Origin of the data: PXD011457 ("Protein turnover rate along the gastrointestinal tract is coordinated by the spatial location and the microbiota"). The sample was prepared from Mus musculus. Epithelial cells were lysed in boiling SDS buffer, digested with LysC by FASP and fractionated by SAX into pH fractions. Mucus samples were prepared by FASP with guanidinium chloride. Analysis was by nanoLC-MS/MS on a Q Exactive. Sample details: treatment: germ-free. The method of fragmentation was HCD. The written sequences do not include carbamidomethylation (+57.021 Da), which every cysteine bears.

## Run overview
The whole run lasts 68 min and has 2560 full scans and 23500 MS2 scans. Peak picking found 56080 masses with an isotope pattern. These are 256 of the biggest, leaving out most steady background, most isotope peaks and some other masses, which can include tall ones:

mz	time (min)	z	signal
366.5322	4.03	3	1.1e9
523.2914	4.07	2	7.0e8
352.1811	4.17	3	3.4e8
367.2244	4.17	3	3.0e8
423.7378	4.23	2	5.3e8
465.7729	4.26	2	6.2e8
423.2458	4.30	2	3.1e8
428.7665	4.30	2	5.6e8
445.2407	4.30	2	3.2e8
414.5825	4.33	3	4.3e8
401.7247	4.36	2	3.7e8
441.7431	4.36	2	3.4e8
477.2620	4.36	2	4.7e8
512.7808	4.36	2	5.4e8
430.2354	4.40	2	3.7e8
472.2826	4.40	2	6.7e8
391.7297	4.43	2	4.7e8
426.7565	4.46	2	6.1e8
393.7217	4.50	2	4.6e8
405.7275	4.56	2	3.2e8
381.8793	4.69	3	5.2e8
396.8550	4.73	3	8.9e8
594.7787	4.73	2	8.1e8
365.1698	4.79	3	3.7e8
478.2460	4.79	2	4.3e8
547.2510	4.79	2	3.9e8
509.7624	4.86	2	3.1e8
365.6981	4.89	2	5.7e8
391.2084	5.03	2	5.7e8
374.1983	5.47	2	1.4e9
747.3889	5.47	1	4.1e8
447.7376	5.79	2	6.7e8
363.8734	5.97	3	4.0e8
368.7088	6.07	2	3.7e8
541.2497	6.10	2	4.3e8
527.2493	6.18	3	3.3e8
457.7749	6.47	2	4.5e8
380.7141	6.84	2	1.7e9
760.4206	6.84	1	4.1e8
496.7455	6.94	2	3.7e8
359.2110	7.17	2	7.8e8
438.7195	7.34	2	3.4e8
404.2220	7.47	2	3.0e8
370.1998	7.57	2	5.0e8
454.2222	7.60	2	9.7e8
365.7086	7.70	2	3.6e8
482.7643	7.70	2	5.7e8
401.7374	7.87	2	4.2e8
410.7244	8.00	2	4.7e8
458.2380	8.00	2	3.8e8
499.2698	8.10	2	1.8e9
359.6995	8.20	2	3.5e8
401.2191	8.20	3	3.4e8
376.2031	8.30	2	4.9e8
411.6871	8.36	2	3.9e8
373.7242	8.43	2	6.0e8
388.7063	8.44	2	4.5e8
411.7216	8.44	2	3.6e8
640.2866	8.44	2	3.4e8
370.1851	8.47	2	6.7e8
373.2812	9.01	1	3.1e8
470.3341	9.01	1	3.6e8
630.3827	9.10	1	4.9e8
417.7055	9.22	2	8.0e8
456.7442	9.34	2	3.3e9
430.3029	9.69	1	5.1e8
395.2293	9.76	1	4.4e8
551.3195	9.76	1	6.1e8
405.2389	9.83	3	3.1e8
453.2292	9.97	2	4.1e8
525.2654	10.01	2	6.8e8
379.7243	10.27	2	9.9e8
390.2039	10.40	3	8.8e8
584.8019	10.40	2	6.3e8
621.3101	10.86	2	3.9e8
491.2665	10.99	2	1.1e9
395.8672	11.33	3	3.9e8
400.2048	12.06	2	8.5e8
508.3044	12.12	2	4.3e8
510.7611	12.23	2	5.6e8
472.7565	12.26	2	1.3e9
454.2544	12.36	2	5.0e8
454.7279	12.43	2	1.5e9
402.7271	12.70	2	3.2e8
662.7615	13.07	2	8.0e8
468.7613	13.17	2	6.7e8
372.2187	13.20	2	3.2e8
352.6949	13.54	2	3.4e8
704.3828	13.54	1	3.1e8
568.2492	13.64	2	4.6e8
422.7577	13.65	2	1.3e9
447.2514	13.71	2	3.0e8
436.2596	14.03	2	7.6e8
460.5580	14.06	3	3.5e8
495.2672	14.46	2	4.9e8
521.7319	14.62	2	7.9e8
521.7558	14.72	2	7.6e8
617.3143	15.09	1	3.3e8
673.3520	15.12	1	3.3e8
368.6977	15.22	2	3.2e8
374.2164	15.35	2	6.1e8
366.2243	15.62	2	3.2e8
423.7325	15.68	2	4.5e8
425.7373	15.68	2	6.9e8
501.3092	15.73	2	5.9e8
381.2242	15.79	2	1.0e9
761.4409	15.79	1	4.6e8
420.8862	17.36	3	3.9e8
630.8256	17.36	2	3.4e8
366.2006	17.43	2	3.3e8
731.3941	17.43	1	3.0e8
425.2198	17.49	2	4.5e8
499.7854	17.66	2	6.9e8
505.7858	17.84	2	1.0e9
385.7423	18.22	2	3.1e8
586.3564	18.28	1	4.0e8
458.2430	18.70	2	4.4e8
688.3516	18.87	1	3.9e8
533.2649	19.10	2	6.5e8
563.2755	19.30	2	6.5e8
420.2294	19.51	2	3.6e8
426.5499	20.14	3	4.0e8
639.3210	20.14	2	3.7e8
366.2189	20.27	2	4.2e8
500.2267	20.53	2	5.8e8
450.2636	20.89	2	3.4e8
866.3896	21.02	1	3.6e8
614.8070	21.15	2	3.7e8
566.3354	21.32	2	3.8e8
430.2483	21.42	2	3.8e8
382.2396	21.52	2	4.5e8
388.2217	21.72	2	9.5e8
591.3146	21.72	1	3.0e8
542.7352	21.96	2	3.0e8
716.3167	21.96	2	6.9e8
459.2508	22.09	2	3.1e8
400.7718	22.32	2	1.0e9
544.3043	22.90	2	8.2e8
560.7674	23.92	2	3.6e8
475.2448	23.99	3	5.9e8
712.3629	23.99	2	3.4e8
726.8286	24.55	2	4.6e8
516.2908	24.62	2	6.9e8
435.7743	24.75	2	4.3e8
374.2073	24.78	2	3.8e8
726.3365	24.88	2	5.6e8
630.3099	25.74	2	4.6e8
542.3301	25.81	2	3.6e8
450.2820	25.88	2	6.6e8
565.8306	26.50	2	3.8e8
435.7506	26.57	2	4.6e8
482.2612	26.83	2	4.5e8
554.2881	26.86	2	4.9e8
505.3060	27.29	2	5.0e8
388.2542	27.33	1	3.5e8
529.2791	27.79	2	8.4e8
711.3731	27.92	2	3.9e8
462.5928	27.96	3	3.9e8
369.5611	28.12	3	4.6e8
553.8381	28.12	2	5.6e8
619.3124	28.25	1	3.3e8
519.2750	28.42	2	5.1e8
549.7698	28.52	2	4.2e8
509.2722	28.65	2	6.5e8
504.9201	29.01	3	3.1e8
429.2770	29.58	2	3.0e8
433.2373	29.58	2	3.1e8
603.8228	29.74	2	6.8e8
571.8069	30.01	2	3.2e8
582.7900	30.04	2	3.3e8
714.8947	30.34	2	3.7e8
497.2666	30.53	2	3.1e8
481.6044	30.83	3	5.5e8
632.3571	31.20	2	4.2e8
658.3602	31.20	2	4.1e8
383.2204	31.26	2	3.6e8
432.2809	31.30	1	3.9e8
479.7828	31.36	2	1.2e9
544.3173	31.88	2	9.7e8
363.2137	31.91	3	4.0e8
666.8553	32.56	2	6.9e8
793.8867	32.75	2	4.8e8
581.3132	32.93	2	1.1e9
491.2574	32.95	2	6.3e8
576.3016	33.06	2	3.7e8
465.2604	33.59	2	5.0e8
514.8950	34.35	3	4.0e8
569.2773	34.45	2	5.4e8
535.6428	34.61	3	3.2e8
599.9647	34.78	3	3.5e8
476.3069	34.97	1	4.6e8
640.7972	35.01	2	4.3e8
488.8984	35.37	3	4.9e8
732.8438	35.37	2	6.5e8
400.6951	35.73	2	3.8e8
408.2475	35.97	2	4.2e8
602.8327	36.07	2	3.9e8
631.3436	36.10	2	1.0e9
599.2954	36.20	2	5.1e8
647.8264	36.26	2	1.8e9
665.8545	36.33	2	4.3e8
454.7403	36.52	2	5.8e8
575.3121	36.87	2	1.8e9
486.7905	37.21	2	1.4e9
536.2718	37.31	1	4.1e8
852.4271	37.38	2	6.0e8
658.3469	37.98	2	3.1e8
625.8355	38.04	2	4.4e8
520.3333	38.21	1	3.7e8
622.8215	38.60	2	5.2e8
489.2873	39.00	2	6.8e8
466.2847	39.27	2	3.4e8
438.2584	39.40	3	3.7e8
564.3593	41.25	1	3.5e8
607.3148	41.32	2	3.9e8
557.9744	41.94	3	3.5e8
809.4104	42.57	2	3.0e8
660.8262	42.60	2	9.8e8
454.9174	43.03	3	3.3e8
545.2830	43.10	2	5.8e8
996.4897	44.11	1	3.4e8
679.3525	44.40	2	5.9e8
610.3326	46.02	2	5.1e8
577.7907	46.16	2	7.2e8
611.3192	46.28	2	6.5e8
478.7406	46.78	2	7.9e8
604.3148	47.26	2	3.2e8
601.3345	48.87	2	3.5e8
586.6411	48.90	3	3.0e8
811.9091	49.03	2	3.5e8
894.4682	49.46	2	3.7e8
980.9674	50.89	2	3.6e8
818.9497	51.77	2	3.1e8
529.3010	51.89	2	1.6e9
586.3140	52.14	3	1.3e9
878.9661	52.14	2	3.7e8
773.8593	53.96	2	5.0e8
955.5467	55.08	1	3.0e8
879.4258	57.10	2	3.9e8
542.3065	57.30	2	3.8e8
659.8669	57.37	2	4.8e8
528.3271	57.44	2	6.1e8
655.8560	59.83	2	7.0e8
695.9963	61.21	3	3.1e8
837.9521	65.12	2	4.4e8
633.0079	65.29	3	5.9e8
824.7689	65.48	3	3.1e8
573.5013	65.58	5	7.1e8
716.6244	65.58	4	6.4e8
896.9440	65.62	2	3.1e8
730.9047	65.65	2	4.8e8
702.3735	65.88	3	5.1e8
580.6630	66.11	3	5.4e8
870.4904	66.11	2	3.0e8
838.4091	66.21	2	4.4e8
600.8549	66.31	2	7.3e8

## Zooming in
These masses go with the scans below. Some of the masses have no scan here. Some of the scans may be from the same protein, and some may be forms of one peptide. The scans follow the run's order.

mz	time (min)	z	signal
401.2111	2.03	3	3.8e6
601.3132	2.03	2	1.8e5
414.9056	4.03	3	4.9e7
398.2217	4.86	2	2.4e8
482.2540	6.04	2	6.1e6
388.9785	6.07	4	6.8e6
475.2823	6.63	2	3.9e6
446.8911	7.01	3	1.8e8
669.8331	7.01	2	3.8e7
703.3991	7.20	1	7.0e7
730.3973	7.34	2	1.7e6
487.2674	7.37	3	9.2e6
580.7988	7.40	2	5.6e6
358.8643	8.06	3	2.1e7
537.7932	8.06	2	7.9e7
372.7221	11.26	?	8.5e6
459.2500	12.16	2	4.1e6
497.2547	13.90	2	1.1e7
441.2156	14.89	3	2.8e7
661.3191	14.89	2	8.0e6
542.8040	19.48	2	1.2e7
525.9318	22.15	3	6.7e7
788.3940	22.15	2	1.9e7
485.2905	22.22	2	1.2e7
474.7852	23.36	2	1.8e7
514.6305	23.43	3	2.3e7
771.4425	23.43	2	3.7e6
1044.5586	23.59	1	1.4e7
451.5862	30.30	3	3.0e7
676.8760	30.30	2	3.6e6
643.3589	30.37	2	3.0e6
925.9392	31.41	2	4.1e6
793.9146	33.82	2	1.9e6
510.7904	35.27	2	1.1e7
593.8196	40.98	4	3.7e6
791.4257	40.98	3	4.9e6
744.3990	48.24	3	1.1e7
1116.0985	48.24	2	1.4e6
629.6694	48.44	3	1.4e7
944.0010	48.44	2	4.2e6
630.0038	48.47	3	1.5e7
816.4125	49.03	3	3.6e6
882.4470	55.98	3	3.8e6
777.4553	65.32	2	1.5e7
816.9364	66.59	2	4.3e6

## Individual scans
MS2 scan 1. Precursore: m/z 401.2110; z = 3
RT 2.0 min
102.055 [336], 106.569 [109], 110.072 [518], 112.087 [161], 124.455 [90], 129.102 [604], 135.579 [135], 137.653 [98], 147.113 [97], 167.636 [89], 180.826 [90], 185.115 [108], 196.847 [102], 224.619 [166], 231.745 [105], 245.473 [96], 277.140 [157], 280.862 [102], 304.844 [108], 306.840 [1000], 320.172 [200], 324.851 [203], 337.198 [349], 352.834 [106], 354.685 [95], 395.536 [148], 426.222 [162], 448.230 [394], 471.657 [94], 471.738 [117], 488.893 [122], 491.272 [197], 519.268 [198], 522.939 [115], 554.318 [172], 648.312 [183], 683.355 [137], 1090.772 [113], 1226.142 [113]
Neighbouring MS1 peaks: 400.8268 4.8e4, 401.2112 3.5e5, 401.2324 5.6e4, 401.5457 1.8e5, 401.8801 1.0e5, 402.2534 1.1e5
Ranked matches:
* RYQAEHRNK: 0.99
From: BAR/IMD domain-containing adapter protein 2-like 1 (Baiap2l1, Q9DBJ3)
Peak annotations: 102.055 imm E | 110.072 imm H | 112.087 imm R-NH3 | 129.102 y1-H2O | 147.113 y1 | 224.619 b3^2+ | 320.172 b2 | 395.536 precursor-NH3^3+ | 448.230 b3 | 491.272 a4 | 519.268 b4 | 554.318 y4 | 648.312 b5 | 683.355 y5

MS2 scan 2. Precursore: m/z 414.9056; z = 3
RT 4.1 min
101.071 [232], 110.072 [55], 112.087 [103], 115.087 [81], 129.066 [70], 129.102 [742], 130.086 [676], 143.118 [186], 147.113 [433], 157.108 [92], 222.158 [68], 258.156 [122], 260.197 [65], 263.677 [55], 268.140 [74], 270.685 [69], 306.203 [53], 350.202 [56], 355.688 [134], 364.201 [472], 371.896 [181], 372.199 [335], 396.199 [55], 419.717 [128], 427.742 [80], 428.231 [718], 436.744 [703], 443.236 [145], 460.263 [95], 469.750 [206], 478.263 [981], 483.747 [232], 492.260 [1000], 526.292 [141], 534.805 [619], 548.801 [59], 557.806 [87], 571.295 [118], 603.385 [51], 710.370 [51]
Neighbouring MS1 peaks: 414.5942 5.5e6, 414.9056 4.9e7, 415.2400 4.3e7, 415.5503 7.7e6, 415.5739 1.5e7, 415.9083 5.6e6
Ranked matches:
* RTNAQRQQIK: 0.99
From: Annexin A1 (Anxa1, P10107)
Peak annotations: 101.071 imm Q | 112.087 imm R-NH3 | 129.102 y1-H2O | 130.086 y1-NH3 | 147.113 y1 | 258.156 b2 | 260.197 y2 | 355.688 b6-NH3^2+ | 364.201 b6^2+ | 372.199 b3 | 419.717 b7-NH3^2+ | 427.742 y7-NH3^2+ | 428.231 b7^2+ | 443.236 b4 | 483.747 b8-NH3^2+ | 492.260 b8^2+ | 548.801 b9^2+ | 571.295 b5 | 710.370 b6-NH3

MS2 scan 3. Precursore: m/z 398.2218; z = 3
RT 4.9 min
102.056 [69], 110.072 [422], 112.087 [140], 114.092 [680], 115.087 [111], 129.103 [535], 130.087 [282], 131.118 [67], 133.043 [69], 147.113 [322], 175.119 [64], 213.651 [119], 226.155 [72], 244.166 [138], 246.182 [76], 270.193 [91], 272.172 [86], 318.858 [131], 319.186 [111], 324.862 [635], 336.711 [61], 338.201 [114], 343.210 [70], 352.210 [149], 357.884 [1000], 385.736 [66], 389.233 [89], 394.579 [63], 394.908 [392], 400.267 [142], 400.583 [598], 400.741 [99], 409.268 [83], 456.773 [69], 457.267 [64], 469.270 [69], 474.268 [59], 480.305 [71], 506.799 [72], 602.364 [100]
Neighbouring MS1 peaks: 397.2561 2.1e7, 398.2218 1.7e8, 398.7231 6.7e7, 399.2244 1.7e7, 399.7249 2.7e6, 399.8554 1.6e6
Ranked matches: unknown

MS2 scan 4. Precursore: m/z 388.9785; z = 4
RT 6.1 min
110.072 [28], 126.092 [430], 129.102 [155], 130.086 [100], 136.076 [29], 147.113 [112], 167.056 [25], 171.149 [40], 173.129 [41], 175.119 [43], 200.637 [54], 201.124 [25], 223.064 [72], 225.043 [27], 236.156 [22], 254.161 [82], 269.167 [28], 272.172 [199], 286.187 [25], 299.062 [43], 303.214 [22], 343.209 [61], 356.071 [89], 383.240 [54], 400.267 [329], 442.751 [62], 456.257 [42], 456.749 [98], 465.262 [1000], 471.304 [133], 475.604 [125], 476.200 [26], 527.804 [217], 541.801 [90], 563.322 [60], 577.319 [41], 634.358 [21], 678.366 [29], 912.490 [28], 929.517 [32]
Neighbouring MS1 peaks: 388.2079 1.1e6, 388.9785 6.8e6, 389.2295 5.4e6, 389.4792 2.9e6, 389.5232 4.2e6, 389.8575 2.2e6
Ranked matches:
* LSGNTRDPALKPKR: 0.75
Peak annotations: 173.129 a2 | 175.119 y1 | 200.637 y3^2+ | 201.124 b2 | 286.187 y2-NH3 | 303.214 y2 | 383.240 y3-NH3 | 400.267 y3 | 577.319 b11^2+

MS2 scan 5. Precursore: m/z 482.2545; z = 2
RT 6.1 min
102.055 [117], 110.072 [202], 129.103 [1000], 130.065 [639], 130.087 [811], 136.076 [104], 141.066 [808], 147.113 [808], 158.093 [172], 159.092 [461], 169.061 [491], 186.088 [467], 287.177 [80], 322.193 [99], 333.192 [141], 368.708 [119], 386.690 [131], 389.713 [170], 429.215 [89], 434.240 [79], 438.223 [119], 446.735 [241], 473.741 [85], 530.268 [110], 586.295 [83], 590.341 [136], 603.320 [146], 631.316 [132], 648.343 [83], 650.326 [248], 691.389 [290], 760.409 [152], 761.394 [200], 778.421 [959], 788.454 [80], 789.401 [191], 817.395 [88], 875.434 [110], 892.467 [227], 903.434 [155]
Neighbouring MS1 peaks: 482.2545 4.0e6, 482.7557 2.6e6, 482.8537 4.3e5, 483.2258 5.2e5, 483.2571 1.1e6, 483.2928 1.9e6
Ranked matches:
* ANSTRTWK: 0.99
From: Clathrin heavy chain 1 (Cltc, Q68FD5)
Peak annotations: 129.103 y1-H2O | 130.087 y1-NH3 | 147.113 y1 | 158.093 a2 | 159.092 imm W | 169.061 b2-NH3 | 186.088 b2 | 333.192 y2 | 389.713 y6^2+ | 434.240 y3 | 438.223 y7-NH3^2+ | 446.735 y7^2+ | 473.741 precursor-NH3^2+ | 530.268 b5 | 590.341 y4 | 603.320 a6 | 631.316 b6 | 691.389 y5 | 760.409 y6-H2O | 761.394 y6-NH3 | 778.421 y6 | 789.401 a7 | 817.395 b7 | 875.434 y7-NH3 | 892.467 y7

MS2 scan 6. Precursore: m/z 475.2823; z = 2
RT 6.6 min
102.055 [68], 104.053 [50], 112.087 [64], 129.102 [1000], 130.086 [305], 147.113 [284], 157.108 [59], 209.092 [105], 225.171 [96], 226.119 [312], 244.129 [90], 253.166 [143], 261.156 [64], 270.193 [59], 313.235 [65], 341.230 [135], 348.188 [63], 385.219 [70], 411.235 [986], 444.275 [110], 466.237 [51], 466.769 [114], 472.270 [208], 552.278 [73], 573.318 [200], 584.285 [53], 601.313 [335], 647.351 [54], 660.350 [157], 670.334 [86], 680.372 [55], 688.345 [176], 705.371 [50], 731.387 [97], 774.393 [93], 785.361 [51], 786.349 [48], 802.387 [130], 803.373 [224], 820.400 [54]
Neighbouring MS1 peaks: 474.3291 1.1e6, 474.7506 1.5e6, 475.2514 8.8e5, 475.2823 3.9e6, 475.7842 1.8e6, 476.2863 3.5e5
Ranked matches:
* LRDVYRK: 0.95
From: ATP-dependent 6-phosphofructokinase, liver type (Pfkl, P12382)
Peak annotations: 112.087 imm R-NH3 | 129.102 y1-H2O | 130.086 y1-NH3 | 147.113 y1 | 253.166 b2-NH3 | 270.193 b2 | 385.219 b3 | 466.769 precursor-NH3^2+ | 647.351 b5 | 680.372 y5
Likely interfering peptide: RLAMESNK/2 at m/z 474.75, with 261.156 y2 | 341.230 b3 | 348.188 y3 | 472.270 b4 | 601.313 b5 | 688.345 b6 | 802.387 b7

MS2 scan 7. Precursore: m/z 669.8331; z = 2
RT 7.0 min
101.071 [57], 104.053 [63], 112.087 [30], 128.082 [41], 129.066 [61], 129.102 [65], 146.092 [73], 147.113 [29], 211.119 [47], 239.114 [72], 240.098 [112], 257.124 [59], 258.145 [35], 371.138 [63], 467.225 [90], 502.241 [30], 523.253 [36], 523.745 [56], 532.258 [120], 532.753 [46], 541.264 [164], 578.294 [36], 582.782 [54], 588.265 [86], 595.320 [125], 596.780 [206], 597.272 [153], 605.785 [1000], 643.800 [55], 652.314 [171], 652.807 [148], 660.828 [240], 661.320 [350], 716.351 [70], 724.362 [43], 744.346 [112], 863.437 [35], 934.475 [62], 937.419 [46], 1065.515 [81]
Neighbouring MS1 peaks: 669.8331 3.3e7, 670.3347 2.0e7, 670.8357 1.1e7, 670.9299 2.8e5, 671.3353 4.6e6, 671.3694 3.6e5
Ranked matches:
* QQMAREYREK: 0.99
From: 14-3-3 protein zeta/delta (Ywhaz, P63101)
Peak annotations: 101.071 a1 | 104.053 imm M | 112.087 imm R-NH3 | 129.102 y1-H2O | 147.113 y1 | 239.114 b2-H2O | 240.098 b2-NH3 | 257.124 b2 | 258.145 y2-H2O | 371.138 b3-NH3 | 523.253 b8-H2O^2+ | 523.745 b8-NH3^2+ | 532.258 b8^2+ | 578.294 y4-NH3 | 588.265 b9-NH3^2+ | 595.320 y4 | 596.780 b9^2+ | 660.828 precursor-H2O^2+ | 661.320 precursor-NH3^2+ | 716.351 a6 | 724.362 y5 | 744.346 b6 | 863.437 y6-NH3 | 934.475 y7-NH3 | 1065.515 y8-NH3

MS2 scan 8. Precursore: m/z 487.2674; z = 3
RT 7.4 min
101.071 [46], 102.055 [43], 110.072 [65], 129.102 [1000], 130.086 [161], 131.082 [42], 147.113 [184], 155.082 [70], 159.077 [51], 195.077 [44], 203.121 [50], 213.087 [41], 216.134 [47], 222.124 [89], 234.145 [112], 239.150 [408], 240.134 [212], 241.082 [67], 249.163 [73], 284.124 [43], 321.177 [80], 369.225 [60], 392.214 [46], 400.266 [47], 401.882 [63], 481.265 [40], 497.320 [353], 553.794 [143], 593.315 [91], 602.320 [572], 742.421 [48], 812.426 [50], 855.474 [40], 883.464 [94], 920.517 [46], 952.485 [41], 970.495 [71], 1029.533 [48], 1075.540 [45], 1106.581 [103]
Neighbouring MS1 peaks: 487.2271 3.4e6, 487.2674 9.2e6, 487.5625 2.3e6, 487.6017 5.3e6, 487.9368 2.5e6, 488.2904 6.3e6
Ranked matches:
* QKPGETSRALASSK: 0.99
From: Activated RNA polymerase II transcriptional coactivator p15 (Sub1, P11031)
Peak annotations: 101.071 a1 | 102.055 imm E | 129.102 y1-H2O | 130.086 y1-NH3 | 131.082 int. AS-CO | 147.113 y1 | 155.082 int. PG | 159.077 int. AS | 216.134 y2-H2O | 234.145 y2 | 239.150 b2-H2O | 240.134 b2-NH3 | 284.124 int. PGE | 321.177 y3 | 392.214 y4 | 401.882 y12^3+ | 481.265 precursor-H2O^3+ | 553.794 y11^2+ | 593.315 y12-H2O^2+ | 602.320 y12^2+ | 920.517 y9 | 1106.581 y11

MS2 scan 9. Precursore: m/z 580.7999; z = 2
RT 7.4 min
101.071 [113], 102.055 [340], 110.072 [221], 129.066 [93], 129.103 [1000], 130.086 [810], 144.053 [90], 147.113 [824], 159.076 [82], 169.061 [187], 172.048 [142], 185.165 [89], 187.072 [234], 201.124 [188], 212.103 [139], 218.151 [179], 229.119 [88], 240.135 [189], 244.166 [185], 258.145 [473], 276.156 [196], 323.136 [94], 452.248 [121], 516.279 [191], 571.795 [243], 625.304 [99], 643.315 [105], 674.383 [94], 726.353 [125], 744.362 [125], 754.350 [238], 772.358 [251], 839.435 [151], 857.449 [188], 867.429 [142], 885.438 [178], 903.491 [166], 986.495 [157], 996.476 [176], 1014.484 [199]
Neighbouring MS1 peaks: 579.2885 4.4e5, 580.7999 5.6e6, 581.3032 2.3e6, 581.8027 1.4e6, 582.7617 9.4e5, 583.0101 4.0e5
Ranked matches:
* EGATQREIEK: 0.99
From: F-BAR domain only protein 2 (Fcho2, Q3UQN2)
Peak annotations: 101.071 imm Q | 102.055 a1 | 129.066 int. GA | 129.103 y1-H2O | 130.086 y1-NH3 | 147.113 y1 | 159.076 a2 | 169.061 b2-H2O | 187.072 b2 | 258.145 y2-H2O | 276.156 y2 | 452.248 y7^2+ | 516.279 y9^2+ | 571.795 precursor-H2O^2+ | 625.304 b6-H2O | 643.315 b6 | 674.383 y5 | 744.362 a7 | 754.350 b7-H2O | 772.358 b7 | 857.449 a8 | 867.429 b8-H2O | 885.438 b8 | 903.491 y7 | 986.495 a9 | 996.476 b9-H2O | 1014.484 b9

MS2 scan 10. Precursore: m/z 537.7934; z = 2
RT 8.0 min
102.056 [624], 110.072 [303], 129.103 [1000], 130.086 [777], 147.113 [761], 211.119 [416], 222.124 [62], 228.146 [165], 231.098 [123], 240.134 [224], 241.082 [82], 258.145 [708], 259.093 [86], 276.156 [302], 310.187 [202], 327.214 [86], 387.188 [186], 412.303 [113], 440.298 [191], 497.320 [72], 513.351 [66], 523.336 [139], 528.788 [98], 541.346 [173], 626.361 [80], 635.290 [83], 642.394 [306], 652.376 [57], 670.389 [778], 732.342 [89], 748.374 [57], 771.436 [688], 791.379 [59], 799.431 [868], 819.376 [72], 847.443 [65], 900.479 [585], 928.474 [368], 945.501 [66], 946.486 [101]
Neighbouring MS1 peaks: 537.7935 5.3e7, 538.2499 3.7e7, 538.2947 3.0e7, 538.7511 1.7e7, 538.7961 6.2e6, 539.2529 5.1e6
Ranked matches:
* ARVITEEEK: 0.99
From: Large ribosomal subunit protein eL13 (Rpl13, P47963)
Peak annotations: 102.056 imm E | 129.103 y1-H2O | 130.086 y1-NH3 | 147.113 y1 | 211.119 b2-NH3 | 228.146 b2 | 231.098 int. TE | 241.082 int. EE-H2O | 258.145 y2-H2O | 259.093 int. EE | 276.156 y2 | 310.187 b3-NH3 | 327.214 b3 | 387.188 y3-H2O | 412.303 a4 | 440.298 b4 | 513.351 a5 | 523.336 b5-H2O | 528.788 precursor-H2O^2+ | 541.346 b5 | 635.290 y5 | 642.394 a6 | 652.376 b6-H2O | 670.389 b6 | 748.374 y6 | 771.436 a7 | 799.431 b7 | 847.443 y7 | 900.479 a8 | 928.474 b8

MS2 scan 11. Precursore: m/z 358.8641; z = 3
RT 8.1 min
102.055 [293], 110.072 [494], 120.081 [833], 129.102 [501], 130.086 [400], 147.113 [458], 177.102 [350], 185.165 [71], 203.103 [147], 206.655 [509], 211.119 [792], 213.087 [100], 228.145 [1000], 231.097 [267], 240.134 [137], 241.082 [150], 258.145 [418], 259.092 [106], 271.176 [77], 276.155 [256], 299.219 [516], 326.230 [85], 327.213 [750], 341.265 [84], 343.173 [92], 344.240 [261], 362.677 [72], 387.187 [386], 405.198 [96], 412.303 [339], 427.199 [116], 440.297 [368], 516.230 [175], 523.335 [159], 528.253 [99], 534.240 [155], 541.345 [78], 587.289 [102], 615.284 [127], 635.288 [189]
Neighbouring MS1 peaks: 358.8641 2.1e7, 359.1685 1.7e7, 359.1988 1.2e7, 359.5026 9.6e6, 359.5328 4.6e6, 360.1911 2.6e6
Same neutral mass as scan 10, at another charge and at about the same time. Shared peaks include scan 10's b2, b3, b4, b5, y1, y2 and y5.
Ranked matches:
* ARVITEEEK: 0.99
From: Large ribosomal subunit protein eL13 (Rpl13, P47963)
Peak annotations: 102.055 imm E | 129.102 y1-H2O | 130.086 y1-NH3 | 147.113 y1 | 203.103 y3^2+ | 211.119 b2-NH3 | 213.087 int. TE-H2O | 228.145 b2 | 231.097 int. TE | 241.082 int. EE-H2O | 258.145 y2-H2O | 259.092 int. EE | 271.176 b5^2+ | 276.155 y2 | 299.219 a3 | 327.213 b3 | 387.187 y3-H2O | 405.198 y3 | 412.303 a4 | 440.297 b4 | 516.230 y4-H2O | 523.335 b5-H2O | 534.240 y4 | 541.345 b5 | 635.288 y5

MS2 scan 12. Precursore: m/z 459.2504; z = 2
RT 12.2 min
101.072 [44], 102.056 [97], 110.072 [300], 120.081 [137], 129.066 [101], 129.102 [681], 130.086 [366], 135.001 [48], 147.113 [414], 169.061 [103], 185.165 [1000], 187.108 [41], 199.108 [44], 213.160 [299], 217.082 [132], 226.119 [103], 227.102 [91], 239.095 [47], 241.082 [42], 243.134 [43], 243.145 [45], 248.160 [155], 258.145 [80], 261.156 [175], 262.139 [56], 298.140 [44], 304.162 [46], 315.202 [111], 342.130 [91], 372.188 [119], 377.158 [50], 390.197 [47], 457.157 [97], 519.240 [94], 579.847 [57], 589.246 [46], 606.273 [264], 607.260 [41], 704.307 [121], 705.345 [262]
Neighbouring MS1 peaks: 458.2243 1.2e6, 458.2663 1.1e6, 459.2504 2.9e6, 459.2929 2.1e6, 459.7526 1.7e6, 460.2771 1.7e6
Ranked matches:
* VLDISENK: 0.95
From: Leucine-rich repeat and death domain-containing protein 1 (Lrrd1, Q8C0R9)
Peak annotations: 102.056 imm E | 129.102 y1-H2O | 130.086 y1-NH3 | 147.113 y1 | 185.165 a2 | 213.160 b2 | 217.082 int. SE | 243.145 y2-H2O | 261.156 y2 | 372.188 y3-H2O | 390.197 y3 | 705.345 y6

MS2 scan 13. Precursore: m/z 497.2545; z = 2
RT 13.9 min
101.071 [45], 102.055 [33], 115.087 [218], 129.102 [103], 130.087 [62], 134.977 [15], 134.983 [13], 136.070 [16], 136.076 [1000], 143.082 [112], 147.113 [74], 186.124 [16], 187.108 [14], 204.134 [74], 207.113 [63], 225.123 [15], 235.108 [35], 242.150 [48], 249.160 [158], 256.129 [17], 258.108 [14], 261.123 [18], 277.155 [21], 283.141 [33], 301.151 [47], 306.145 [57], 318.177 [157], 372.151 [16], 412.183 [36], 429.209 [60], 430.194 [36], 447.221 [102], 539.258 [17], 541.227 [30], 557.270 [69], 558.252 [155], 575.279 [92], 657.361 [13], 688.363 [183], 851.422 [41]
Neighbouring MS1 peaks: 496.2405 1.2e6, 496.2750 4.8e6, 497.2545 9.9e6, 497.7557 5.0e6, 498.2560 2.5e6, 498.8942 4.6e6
Ranked matches:
* AAYLQENGK: 0.99
From: Annexin A1 (Anxa1, P10107)
Peak annotations: 101.071 imm Q | 102.055 imm E | 115.087 a2 | 129.102 y1-H2O | 130.087 y1-NH3 | 136.076 imm Y | 143.082 b2 | 147.113 y1 | 186.124 y2-H2O | 187.108 y2-NH3 | 204.134 y2 | 207.113 int. AY-CO | 235.108 int. AY | 242.150 int. LQ | 249.160 int. YL-CO | 258.108 int. QE | 277.155 int. YL | 301.151 y3-NH3 | 306.145 b3 | 318.177 y3 | 372.151 int. QEN | 429.209 y4-H2O | 430.194 y4-NH3 | 447.221 y4 | 557.270 y5-H2O | 558.252 y5-NH3 | 575.279 y5 | 688.363 y6 | 851.422 y7

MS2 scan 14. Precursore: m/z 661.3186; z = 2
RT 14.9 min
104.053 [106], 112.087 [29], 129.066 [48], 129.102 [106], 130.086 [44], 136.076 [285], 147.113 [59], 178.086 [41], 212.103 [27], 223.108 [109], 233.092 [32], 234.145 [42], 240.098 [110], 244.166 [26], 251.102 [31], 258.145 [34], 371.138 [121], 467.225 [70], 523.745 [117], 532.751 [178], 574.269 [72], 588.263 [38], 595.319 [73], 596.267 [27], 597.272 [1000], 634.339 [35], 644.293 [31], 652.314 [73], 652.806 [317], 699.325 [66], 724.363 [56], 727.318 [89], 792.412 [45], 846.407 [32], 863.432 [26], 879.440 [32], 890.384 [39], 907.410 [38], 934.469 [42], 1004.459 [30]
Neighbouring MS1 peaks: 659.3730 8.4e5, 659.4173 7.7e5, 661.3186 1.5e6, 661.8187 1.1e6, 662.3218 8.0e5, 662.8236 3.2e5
Relative to scan 7, the neutral mass is about 17.03 Da lighter. Recurring here: scan 7's y1, y4 and y5. Shifted by that mass, divided by the ion's charge: that scan's b2 to 240.098, b6 to 727.318, b8^2+ to 523.745, b9^2+ to 588.263.
Ranked matches:
* (pyro)-QQMAREYREK: 0.99
From: 14-3-3 protein zeta/delta (Ywhaz, P63101)
Peak annotations: 104.053 imm M | 112.087 imm R-NH3 | 129.102 y1-H2O | 130.086 y1-NH3 | 136.076 imm Y | 147.113 y1 | 212.103 a2 | 240.098 b2 | 258.145 y2-H2O | 371.138 b3 | 523.745 b8^2+ | 588.263 b9^2+ | 595.319 y4 | 652.314 precursor-H2O^2+ | 652.806 precursor-NH3^2+ | 699.325 a6 | 724.363 y5 | 727.318 b6 | 863.432 y6-NH3 | 890.384 b7 | 934.469 y7-NH3

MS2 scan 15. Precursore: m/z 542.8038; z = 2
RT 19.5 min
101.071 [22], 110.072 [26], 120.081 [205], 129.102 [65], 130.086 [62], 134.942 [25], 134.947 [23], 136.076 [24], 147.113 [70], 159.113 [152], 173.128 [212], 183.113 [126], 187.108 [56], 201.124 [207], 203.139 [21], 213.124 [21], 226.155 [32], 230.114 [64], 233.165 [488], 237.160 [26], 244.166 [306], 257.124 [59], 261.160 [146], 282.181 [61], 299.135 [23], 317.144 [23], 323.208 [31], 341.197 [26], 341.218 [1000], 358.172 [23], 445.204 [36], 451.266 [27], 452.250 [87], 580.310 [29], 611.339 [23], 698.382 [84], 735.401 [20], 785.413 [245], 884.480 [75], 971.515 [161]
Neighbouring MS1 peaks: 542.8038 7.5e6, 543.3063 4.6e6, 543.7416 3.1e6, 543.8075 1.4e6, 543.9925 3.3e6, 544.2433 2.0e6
Ranked matches:
* ISVSTQQPPK: 0.99
From: Lipoma-preferred partner homolog (Lpp, Q8BFW7)
Peak annotations: 101.071 imm Q | 129.102 y1-H2O | 130.086 y1-NH3 | 147.113 y1 | 159.113 int. SV-CO | 173.128 a2 | 183.113 b2-H2O | 187.108 int. SV | 201.124 b2 | 226.155 y2-H2O | 230.114 int. TQ | 244.166 y2 | 257.124 int. QQ | 282.181 b3-H2O | 299.135 int. STQ-H2O | 317.144 int. STQ | 323.208 y3-H2O | 341.218 y3 | 358.172 int. TQQ | 445.204 int. STQQ | 451.266 y4-H2O | 452.250 y4-NH3 | 580.310 y5-NH3 | 698.382 y6 | 785.413 y7 | 884.480 y8 | 971.515 y9

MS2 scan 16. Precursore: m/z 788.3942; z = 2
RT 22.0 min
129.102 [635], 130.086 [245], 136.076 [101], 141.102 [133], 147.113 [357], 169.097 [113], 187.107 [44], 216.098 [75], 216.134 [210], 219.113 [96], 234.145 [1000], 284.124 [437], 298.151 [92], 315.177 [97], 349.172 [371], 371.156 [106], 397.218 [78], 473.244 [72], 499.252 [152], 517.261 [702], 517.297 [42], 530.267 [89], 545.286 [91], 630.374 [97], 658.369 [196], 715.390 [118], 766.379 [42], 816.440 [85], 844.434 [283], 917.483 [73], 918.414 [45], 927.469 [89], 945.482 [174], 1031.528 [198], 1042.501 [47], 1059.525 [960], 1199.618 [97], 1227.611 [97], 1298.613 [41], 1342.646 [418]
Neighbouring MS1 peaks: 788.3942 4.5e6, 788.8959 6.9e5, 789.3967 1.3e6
Ranked matches:
* TGRVMLGETNPADSK: 0.99
From: Nucleoside diphosphate kinase (Nme1nme2, E9PZF0) (or a close relative)
Peak annotations: 129.102 y1-H2O | 130.086 y1-NH3 | 141.102 int. PA-CO | 147.113 y1 | 169.097 int. PA | 216.098 int. TN | 216.134 y2-H2O | 234.145 y2 | 284.124 int. PAD | 298.151 b3-NH3 | 315.177 b3 | 349.172 y3 | 371.156 int. PADS | 397.218 b4-NH3 | 473.244 b9^2+ | 499.252 y5-H2O | 517.261 y5 | 530.267 b10^2+ | 545.286 b5 | 630.374 a6 | 658.369 b6 | 715.390 b7 | 816.440 a8 | 844.434 b8 | 917.483 a9 | 918.414 y9 | 927.469 b9-H2O | 945.482 b9 | 1031.528 a10 | 1042.501 b10-NH3 | 1059.525 b10 | 1199.618 a12 | 1227.611 b12 | 1342.646 b13

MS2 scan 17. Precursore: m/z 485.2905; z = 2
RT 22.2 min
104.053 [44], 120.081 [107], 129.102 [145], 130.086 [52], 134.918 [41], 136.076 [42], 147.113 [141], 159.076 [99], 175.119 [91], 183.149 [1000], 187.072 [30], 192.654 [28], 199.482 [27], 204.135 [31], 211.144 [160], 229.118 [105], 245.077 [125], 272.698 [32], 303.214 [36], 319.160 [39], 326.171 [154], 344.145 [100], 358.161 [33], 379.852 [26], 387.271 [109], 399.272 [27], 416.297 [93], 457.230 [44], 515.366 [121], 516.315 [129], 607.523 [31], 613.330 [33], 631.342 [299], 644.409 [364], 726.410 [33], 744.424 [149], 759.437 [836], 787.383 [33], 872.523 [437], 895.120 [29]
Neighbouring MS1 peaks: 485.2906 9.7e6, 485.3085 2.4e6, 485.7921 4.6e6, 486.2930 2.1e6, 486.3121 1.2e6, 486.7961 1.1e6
Ranked matches:
* PLDEVLRK: 0.99
From: Annexin A1 (Anxa1, P10107)
Peak annotations: 129.102 y1-H2O | 130.086 y1-NH3 | 147.113 y1 | 183.149 a2 | 211.144 b2 | 229.118 int. LD | 245.077 int. DE | 303.214 y2 | 326.171 b3 | 344.145 int. DEV | 358.161 int. LDE | 399.272 y3-NH3 | 416.297 y3 | 457.230 int. LDEV | 515.366 y4 | 644.409 y5 | 759.437 y6 | 872.523 y7

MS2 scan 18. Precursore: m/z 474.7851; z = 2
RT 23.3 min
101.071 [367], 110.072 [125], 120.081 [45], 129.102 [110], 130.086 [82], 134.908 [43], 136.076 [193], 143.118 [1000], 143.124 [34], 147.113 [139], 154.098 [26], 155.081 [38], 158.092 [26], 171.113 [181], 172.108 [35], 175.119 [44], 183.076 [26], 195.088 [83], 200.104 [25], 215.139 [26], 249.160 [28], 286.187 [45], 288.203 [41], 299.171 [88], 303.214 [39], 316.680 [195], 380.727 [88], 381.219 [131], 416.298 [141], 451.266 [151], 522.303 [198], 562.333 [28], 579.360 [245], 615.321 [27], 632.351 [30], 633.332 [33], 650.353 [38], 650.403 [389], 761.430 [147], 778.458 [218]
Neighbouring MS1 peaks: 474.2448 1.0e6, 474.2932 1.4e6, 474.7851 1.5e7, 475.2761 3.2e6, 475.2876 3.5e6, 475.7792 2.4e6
Ranked matches:
* GLQAYIRK: 0.99
From: Aromatic-L-amino-acid decarboxylase (Ddc, O88533)
Peak annotations: 101.071 imm Q | 129.102 y1-H2O | 130.086 y1-NH3 | 136.076 imm Y | 143.118 a2 | 147.113 y1 | 171.113 b2 | 172.108 int. QA-CO | 200.104 int. QA | 286.187 y2-NH3 | 299.171 b3 | 303.214 y2 | 381.219 y6-NH3^2+ | 416.298 y3 | 562.333 y4-NH3 | 579.360 y4 | 650.403 y5 | 761.430 y6-NH3 | 778.458 y6

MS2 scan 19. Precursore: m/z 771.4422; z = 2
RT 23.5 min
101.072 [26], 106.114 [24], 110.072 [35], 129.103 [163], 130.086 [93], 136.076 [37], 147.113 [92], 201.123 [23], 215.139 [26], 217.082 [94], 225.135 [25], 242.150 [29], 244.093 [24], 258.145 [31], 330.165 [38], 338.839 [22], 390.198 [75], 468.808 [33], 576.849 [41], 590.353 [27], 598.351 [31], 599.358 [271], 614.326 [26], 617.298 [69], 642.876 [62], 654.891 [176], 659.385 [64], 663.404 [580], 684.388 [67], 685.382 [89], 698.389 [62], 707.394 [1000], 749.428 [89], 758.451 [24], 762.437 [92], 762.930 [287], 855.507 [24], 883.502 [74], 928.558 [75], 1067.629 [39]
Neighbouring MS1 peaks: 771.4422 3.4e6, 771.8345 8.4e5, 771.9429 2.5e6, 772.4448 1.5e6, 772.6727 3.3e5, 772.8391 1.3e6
Ranked matches:
* TDIQRGLVLRNEK: 0.99
From: ATP-dependent 6-phosphofructokinase, liver type (Pfkl, P12382)
Peak annotations: 101.072 imm Q | 129.103 y1-H2O | 130.086 y1-NH3 | 147.113 y1 | 217.082 b2 | 242.150 int. IQ | 244.093 int. NE | 258.145 y2-H2O | 330.165 b3 | 390.198 y3 | 576.849 b10^2+ | 598.351 y10-NH3^2+ | 614.326 b5 | 654.891 y11-NH3^2+ | 659.385 y5 | 663.404 y11^2+ | 698.389 b12^2+ | 758.451 y6 | 762.437 precursor-H2O^2+ | 762.930 precursor-NH3^2+ | 855.507 a8 | 883.502 b8 | 928.558 y8 | 1067.629 y9-NH3

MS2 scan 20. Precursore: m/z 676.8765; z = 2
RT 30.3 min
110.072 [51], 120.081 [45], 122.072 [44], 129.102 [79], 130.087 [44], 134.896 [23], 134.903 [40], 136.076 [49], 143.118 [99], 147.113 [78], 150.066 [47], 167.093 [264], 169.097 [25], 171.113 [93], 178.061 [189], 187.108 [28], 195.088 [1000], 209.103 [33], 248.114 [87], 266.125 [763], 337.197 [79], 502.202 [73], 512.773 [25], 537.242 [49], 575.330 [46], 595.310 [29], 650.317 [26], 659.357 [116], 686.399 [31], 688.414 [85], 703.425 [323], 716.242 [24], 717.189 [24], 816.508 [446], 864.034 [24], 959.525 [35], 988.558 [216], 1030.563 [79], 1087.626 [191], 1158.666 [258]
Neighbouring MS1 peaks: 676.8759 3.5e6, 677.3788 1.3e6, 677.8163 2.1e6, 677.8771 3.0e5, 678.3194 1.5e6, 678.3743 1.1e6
Ranked matches:
* GHAVGDIPGVRFK: 0.99
From: Small ribosomal subunit protein uS12 (Rps23, P62267)
Peak annotations: 110.072 imm H | 120.081 imm F | 129.102 y1-H2O | 130.087 y1-NH3 | 143.118 int. AV-CO | 147.113 y1 | 167.093 a2 | 171.113 int. AV | 195.088 b2 | 209.103 int. HA | 248.114 b3-H2O | 266.125 b3 | 537.242 b6 | 595.310 b12-NH3^2+ | 686.399 y6-NH3 | 703.425 y6 | 816.508 y7 | 988.558 y9 | 1087.626 y10 | 1158.666 y11

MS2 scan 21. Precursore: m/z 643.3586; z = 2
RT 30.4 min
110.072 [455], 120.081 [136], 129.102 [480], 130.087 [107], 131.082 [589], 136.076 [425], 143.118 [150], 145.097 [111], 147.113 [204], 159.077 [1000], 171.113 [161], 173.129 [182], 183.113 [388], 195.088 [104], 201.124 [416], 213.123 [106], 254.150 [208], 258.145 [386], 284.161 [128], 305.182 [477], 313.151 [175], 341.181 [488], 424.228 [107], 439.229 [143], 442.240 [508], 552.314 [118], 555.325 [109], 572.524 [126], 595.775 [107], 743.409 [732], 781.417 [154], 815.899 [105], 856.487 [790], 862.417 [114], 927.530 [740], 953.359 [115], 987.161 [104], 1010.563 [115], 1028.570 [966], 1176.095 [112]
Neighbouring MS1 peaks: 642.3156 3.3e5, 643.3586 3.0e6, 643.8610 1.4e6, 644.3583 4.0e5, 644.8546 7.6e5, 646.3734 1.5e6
Ranked matches:
* SAVTALTSLHGTK: 0.99
From: Carboxypeptidase A1 (Cpa1, Q7TPZ8)
Peak annotations: 110.072 imm H | 129.102 y1-H2O | 130.087 y1-NH3 | 131.082 a2 | 143.118 int. AV-CO | 147.113 y1 | 159.077 b2 | 171.113 int. AV | 173.129 int. VT-CO | 183.113 int. VT-H2O | 195.088 int. HG | 201.124 int. VT | 258.145 b3 | 305.182 y3 | 341.181 b4-H2O | 424.228 y4-H2O | 439.229 int. TSLH | 442.240 y4 | 555.325 y5 | 743.409 y7 | 856.487 y8 | 927.530 y9 | 1010.563 y10-H2O | 1028.570 y10

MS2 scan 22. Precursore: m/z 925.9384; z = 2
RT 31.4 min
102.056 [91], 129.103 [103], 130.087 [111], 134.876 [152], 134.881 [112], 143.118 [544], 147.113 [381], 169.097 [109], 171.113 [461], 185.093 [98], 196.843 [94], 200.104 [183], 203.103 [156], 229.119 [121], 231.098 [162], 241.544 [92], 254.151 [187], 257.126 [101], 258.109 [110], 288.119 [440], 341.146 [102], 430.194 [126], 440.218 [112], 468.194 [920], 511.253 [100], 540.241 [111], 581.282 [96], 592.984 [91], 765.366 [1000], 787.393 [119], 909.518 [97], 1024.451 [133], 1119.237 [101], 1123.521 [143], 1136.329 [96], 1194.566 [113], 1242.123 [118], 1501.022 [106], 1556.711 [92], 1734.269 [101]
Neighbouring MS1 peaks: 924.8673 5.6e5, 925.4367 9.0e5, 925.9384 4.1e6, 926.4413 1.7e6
Ranked matches: unknown

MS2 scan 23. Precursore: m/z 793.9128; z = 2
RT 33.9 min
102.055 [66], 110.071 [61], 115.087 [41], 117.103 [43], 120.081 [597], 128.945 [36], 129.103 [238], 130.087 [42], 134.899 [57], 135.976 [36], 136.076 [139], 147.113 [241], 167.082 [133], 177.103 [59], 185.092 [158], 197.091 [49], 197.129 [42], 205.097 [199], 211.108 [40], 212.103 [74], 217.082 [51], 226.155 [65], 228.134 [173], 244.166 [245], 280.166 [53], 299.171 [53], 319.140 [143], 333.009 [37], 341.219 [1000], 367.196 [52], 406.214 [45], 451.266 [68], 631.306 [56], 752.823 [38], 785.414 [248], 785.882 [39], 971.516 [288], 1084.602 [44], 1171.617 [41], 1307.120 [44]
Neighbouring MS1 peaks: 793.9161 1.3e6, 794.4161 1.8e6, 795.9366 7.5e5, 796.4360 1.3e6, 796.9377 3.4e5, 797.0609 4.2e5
Relative to scan 15, this peptide measures about 502.22 Da heavier. The peaks in common include that scan's y1, y2, y3, y7 and y9.
Ranked matches:
* FGNPSISVSTQQPPK: 0.99
From: Lipoma-preferred partner homolog (Lpp, Q8BFW7)
Peak annotations: 120.081 imm F | 129.103 y1-H2O | 130.087 y1-NH3 | 147.113 y1 | 167.082 int. PS-H2O | 177.103 a2 | 185.092 int. PS | 205.097 b2 | 212.103 int. NP | 226.155 y2-H2O | 244.166 y2 | 319.140 b3 | 341.219 y3 | 451.266 y4-H2O | 785.414 y7 | 971.516 y9 | 1084.602 y10

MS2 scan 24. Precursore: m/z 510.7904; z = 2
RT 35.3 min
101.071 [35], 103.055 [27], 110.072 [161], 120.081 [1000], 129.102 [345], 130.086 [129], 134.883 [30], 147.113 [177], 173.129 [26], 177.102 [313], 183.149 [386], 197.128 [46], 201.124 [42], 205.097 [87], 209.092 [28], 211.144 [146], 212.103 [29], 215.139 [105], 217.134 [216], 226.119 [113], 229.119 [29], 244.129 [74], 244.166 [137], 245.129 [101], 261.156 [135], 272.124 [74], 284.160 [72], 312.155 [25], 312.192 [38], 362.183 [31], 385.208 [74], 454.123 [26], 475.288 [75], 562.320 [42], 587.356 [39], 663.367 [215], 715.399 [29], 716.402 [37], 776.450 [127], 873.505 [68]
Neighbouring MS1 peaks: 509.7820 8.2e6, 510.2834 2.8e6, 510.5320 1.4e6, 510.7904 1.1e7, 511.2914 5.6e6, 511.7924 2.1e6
Ranked matches:
* FPLTSTLNK: 0.99
From: Acidic mammalian chitinase (Chia, Q91XA9)
Peak annotations: 120.081 imm F | 129.102 y1-H2O | 130.086 y1-NH3 | 147.113 y1 | 183.149 int. PL-CO | 197.128 int. LT-H2O | 211.144 int. PL | 215.139 int. LT | 217.134 a2 | 244.129 y2-NH3 | 245.129 b2 | 261.156 y2 | 312.192 int. PLT | 475.288 y4 | 562.320 y5 | 663.367 y6 | 776.450 y7 | 873.505 y8

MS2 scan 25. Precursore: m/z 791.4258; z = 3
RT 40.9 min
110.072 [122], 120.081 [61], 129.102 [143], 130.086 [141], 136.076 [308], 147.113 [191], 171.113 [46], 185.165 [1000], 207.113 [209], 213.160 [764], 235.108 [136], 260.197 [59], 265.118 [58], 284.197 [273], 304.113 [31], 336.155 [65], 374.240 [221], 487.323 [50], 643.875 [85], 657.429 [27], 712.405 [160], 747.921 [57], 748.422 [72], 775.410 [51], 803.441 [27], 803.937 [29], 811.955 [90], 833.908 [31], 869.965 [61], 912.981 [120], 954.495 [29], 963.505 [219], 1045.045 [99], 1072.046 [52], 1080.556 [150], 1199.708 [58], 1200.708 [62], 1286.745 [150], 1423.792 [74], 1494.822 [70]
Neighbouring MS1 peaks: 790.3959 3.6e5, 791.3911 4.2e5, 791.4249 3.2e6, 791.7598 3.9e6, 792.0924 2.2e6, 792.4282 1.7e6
Ranked matches:
* LVAYTSDQAHSSVERAGLIGGIK: 0.99
From: Aromatic-L-amino-acid decarboxylase (Ddc, O88533)
Peak annotations: 110.072 imm H | 129.102 y1-H2O | 130.086 y1-NH3 | 136.076 imm Y | 147.113 y1 | 171.113 int. VA | 185.165 a2 | 207.113 int. AY-CO | 213.160 b2 | 235.108 int. AY | 260.197 y2 | 265.118 int. YT | 284.197 b3 | 304.113 int. TSD | 336.155 int. AYT | 374.240 y4 | 487.323 y5 | 643.875 y13^2+ | 657.429 y7 | 712.405 y14^2+ | 747.921 y15^2+ | 748.422 y15^2+ 13C | 803.441 y16-NH3^2+ | 803.937 y16-NH3^2+ 13C | 811.955 y16^2+ | 912.981 y18^2+ | 954.495 y19-H2O^2+ | 963.505 y19^2+ | 1045.045 y20^2+ | 1072.046 y21-NH3^2+ | 1080.556 y21^2+ | 1199.708 y12 | 1200.708 y12 13C | 1286.745 y13 | 1423.792 y14

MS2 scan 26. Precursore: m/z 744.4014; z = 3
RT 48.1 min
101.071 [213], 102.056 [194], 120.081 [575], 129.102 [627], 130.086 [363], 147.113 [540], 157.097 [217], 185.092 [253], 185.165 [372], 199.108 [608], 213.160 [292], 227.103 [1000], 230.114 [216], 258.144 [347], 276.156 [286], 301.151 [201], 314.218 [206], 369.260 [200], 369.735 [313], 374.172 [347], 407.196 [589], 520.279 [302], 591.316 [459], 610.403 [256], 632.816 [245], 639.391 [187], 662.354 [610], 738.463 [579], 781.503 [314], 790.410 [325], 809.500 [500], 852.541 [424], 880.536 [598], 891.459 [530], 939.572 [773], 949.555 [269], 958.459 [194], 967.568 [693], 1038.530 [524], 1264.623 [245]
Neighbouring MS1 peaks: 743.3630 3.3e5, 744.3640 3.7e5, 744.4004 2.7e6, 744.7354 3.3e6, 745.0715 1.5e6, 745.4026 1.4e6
Ranked matches:
* VIRQLQAASPEFTQAAIMEK: 0.99
From: Aromatic-L-amino-acid decarboxylase (Ddc, O88533)
Peak annotations: 101.071 imm Q | 102.056 imm E | 120.081 imm F | 129.102 y1-H2O | 130.086 y1-NH3 | 147.113 y1 | 157.097 int. SP-CO | 185.092 int. SP | 185.165 a2 | 199.108 int. PE-CO | 213.160 b2 | 227.103 int. PE | 230.114 int. TQ | 258.144 y2-H2O | 276.156 y2 | 301.151 int. TQA | 369.260 b3 | 369.735 b6^2+ | 374.172 int. PEF | 407.196 y3 | 520.279 y4 | 591.316 y5 | 610.403 b5 | 632.816 y11^2+ | 662.354 y6 | 738.463 b6 | 781.503 a7 | 790.410 y7 | 809.500 b7 | 852.541 a8 | 880.536 b8 | 891.459 y8 | 939.572 a9 | 949.555 b9-H2O | 967.568 b9 | 1038.530 y9 | 1264.623 y11

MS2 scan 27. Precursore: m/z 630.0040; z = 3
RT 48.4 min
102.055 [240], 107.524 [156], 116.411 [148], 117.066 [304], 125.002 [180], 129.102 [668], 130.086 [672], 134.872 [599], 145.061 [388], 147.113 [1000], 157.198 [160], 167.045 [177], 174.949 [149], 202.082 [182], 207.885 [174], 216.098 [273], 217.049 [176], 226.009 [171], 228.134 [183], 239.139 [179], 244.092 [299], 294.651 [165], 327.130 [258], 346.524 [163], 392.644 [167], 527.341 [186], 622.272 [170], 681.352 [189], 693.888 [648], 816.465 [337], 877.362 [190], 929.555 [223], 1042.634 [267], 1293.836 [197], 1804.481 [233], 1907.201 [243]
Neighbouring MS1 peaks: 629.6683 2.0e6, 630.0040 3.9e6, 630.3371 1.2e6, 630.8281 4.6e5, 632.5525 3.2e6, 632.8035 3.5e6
Ranked matches:
* GSNELNETLLQRINSAK selected as M+1: 0.90
From: Aromatic-L-amino-acid decarboxylase (Ddc, O88533)
Peak annotations: 102.055 imm E | 117.066 a2 | 129.102 y1-H2O | 130.086 y1-NH3 | 145.061 b2 | 147.113 y1 | 693.888 y12^2+ | 816.465 y7 | 929.555 y8 | 1042.634 y9

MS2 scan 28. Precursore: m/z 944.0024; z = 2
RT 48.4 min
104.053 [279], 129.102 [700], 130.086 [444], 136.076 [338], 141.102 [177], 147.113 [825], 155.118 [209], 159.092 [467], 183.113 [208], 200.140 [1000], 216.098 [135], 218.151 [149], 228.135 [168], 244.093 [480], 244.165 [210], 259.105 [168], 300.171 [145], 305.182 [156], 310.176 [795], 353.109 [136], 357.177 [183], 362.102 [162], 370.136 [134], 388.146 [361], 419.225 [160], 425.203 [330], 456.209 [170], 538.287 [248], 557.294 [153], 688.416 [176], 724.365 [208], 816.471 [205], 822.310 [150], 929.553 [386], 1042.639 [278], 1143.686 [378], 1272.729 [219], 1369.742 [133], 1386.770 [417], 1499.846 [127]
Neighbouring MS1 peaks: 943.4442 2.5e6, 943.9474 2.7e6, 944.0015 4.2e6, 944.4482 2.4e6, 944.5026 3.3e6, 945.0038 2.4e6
Ranked matches:
* GSNELNETLLQRINSAK: 0.99
From: Aromatic-L-amino-acid decarboxylase (Ddc, O88533)
Peak annotations: 129.102 y1-H2O | 130.086 y1-NH3 | 147.113 y1 | 200.140 y2-H2O | 216.098 int. NE-CO | 218.151 y2 | 228.135 int. LN | 244.093 int. NE | 259.105 b3 | 305.182 y3 | 357.177 int. NEL | 370.136 b4-H2O | 388.146 b4 | 419.225 y4 | 688.416 y6 | 816.471 y7 | 929.553 y8 | 1042.639 y9 | 1143.686 y10 | 1272.729 y11 | 1369.742 y12-NH3 | 1386.770 y12 | 1499.846 y13

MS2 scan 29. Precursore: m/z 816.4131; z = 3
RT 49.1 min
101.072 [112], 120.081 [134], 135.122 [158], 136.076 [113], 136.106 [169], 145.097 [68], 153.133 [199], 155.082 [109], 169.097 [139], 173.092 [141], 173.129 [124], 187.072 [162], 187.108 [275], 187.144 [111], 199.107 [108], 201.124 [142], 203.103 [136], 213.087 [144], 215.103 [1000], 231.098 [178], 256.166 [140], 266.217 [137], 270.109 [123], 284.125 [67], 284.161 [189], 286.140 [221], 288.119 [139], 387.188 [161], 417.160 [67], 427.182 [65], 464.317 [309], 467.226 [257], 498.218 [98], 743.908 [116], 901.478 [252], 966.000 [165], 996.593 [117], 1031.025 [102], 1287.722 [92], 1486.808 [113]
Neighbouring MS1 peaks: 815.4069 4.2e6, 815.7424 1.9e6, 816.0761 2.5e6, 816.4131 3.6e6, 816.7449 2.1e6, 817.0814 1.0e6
Ranked matches: no confident match

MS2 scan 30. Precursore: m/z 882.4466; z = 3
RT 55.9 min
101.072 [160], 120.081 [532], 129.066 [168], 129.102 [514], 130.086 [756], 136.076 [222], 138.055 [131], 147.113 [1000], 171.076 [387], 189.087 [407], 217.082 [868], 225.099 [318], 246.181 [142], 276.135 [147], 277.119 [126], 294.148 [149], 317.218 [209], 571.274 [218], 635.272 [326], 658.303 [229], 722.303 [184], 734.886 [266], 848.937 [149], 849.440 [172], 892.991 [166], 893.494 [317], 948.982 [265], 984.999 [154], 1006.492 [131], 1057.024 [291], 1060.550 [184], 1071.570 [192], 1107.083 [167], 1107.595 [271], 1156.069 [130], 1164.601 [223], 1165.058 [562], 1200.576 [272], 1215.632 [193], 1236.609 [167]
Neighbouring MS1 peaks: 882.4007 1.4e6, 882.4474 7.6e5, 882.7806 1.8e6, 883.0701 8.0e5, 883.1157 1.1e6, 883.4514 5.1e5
Ranked matches:
* TDTDAELDLVSRLSREHGAFDAVK: 0.90
From: C-1-tetrahydrofolate synthase, cytoplasmic (Mthfd1, Q922D8)
Peak annotations: 101.072 int. GA-CO | 120.081 imm F | 129.066 int. GA | 129.102 y1-H2O | 130.086 y1-NH3 | 147.113 y1 | 189.087 a2 | 217.082 b2 | 246.181 y2 | 276.135 int. GAF | 317.218 y3 | 734.886 y13-NH3^2+ | 892.991 y16^2+ | 893.494 y16^2+ 13C | 1071.570 y19^2+ | 1107.083 y20^2+ | 1164.601 y21^2+ | 1165.058 b21^2+ | 1200.576 b22^2+

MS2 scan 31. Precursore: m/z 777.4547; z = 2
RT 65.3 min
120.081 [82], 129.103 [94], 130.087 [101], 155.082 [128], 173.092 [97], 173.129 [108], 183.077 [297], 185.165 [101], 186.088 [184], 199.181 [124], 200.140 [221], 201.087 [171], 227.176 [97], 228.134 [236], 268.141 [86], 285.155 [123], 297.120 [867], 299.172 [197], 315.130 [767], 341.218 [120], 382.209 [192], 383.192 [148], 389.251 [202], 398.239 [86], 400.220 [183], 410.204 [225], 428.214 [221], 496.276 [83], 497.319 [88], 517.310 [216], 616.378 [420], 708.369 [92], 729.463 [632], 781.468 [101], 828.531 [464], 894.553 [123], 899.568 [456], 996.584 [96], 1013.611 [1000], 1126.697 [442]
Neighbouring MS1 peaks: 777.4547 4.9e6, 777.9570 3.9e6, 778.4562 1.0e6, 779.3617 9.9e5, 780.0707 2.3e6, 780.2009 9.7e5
Ranked matches:
* EANLLNAVIVQRLT: 0.99
From: NSFL1 cofactor p47 (Nsfl1c, Q9CZ44)
Peak annotations: 173.092 a2 | 183.077 b2-H2O | 186.088 int. AN | 199.181 int. LL-CO | 200.140 int. NL-CO | 201.087 b2 | 227.176 int. LL | 228.134 int. NL | 285.155 int. NAV | 297.120 b3-H2O | 299.172 int. ANL | 315.130 b3 | 341.218 int. NLL | 389.251 y3 | 398.239 int. LNAV | 400.220 a4 | 410.204 b4-H2O | 428.214 b4 | 497.319 int. IVQR | 517.310 y4 | 616.378 y5 | 708.369 b7-H2O | 729.463 y6 | 828.531 y7 | 899.568 y8 | 996.584 y9-NH3 | 1013.611 y9 | 1126.697 y10

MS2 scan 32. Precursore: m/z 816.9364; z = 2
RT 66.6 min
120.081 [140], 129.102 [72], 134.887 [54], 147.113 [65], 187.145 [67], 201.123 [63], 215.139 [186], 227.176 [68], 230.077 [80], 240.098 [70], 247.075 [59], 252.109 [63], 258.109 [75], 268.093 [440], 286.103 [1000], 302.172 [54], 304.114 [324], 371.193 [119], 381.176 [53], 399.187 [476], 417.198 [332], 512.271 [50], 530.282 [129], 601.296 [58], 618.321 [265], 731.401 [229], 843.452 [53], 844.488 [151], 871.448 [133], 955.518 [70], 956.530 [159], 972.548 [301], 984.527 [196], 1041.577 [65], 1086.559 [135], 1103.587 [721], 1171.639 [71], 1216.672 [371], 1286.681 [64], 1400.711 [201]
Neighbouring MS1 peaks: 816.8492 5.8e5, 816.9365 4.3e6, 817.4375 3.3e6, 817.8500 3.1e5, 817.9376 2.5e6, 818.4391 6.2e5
Ranked matches:
* DSTLIMQLLRDNLT: 0.99
From: 14-3-3 protein zeta/delta (Ywhaz, P63101) (or a close relative)
Peak annotations: 215.139 y2-H2O | 227.176 int. LI | 230.077 int. DN | 286.103 b3-H2O | 302.172 int. STL | 304.114 b3 | 399.187 b4-H2O | 417.198 b4 | 512.271 b5-H2O | 530.282 b5 | 601.296 y5-NH3 | 618.321 y5 | 731.401 y6 | 844.488 y7 | 955.518 y8-NH3 | 972.548 y8 | 1086.559 y9-NH3 | 1103.587 y9 | 1171.639 b10 | 1216.672 y10 | 1286.681 b11 | 1400.711 b12

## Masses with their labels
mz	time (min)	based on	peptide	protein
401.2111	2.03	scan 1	RYQAEHRNK	Baiap2l1
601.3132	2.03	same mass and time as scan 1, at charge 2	RYQAEHRNK	Baiap2l1
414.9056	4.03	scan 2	RTNAQRQQIK	Anxa1
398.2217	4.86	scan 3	unknown	-
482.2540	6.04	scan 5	ANSTRTWK	Cltc
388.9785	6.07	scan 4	LSGNTRDPALKPKR (uncertain)	-
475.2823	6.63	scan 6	LRDVYRK	Pfkl
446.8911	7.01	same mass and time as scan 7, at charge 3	QQMAREYREK	Ywhaz
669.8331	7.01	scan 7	QQMAREYREK	Ywhaz
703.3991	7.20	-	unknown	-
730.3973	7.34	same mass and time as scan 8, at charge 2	QKPGETSRALASSK	Sub1
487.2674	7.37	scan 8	QKPGETSRALASSK	Sub1
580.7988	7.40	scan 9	EGATQREIEK	Fcho2
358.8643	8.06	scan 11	ARVITEEEK	Rpl13
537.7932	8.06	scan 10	ARVITEEEK	Rpl13
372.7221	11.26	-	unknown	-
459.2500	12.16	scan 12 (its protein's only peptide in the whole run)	VLDISENK	Lrrd1 (rests on one peptide)
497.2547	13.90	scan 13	AAYLQENGK	Anxa1
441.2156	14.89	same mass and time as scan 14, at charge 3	(pyro)-QQMAREYREK	Ywhaz
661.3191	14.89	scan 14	(pyro)-QQMAREYREK	Ywhaz
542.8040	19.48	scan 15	ISVSTQQPPK	Lpp
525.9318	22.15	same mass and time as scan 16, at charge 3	TGRVMLGETNPADSK	Nme1nme2 (or a close relative)
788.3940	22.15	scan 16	TGRVMLGETNPADSK	Nme1nme2 (or a close relative)
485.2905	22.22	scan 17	PLDEVLRK	Anxa1
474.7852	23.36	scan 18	GLQAYIRK	Ddc
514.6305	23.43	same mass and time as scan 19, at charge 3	TDIQRGLVLRNEK	Pfkl
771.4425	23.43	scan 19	TDIQRGLVLRNEK	Pfkl
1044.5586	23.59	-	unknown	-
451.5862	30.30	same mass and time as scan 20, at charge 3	GHAVGDIPGVRFK	Rps23
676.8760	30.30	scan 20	GHAVGDIPGVRFK	Rps23
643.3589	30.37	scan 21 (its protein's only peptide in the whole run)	SAVTALTSLHGTK	Cpa1 (rests on one peptide)
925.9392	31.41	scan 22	unknown	-
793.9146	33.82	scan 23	FGNPSISVSTQQPPK	Lpp
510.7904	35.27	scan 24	FPLTSTLNK	Chia
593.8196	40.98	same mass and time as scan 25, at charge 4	LVAYTSDQAHSSVERAGLIGGIK	Ddc
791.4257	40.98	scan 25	LVAYTSDQAHSSVERAGLIGGIK	Ddc
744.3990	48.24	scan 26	VIRQLQAASPEFTQAAIMEK	Ddc
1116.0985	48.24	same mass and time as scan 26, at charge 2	VIRQLQAASPEFTQAAIMEK	Ddc
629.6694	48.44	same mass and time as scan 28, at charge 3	GSNELNETLLQRINSAK	Ddc
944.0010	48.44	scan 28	GSNELNETLLQRINSAK	Ddc
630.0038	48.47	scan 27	GSNELNETLLQRINSAK selected as M+1	Ddc
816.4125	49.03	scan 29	unknown	-
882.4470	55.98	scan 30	TDTDAELDLVSRLSREHGAFDAVK	Mthfd1
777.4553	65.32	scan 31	EANLLNAVIVQRLT	Nsfl1c
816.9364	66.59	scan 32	DSTLIMQLLRDNLT	Ywhaz (or a close relative)

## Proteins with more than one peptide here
- Scans 2, 13 and 17: 3 peptides of Annexin A1 (Anxa1, P10107). These scans cover residues 72-98 of its 346 residues.
- Scans 6 and 19: 2 peptides of ATP-dependent 6-phosphofructokinase, liver type (Pfkl, P12382). These scans cover residues 617-629 and 690-696 of its 780 residues.
- Scans 7, 14 and 32: 2 peptides of 14-3-3 protein zeta/delta (Ywhaz, P63101). These scans cover residues 76-85 and 213-226 of its 245 residues. 1 of the peptides could also come from a close relative.
- Scans 15 and 23: 2 peptides of Lipoma-preferred partner homolog (Lpp, Q8BFW7). These scans cover residues 29-43 of its 613 residues.
- Scans 18, 25, 26, 27 and 28: 4 peptides of Aromatic-L-amino-acid decarboxylase (Ddc, O88533). These scans cover residues 163-205, 373-380 and 415-431 of its 480 residues.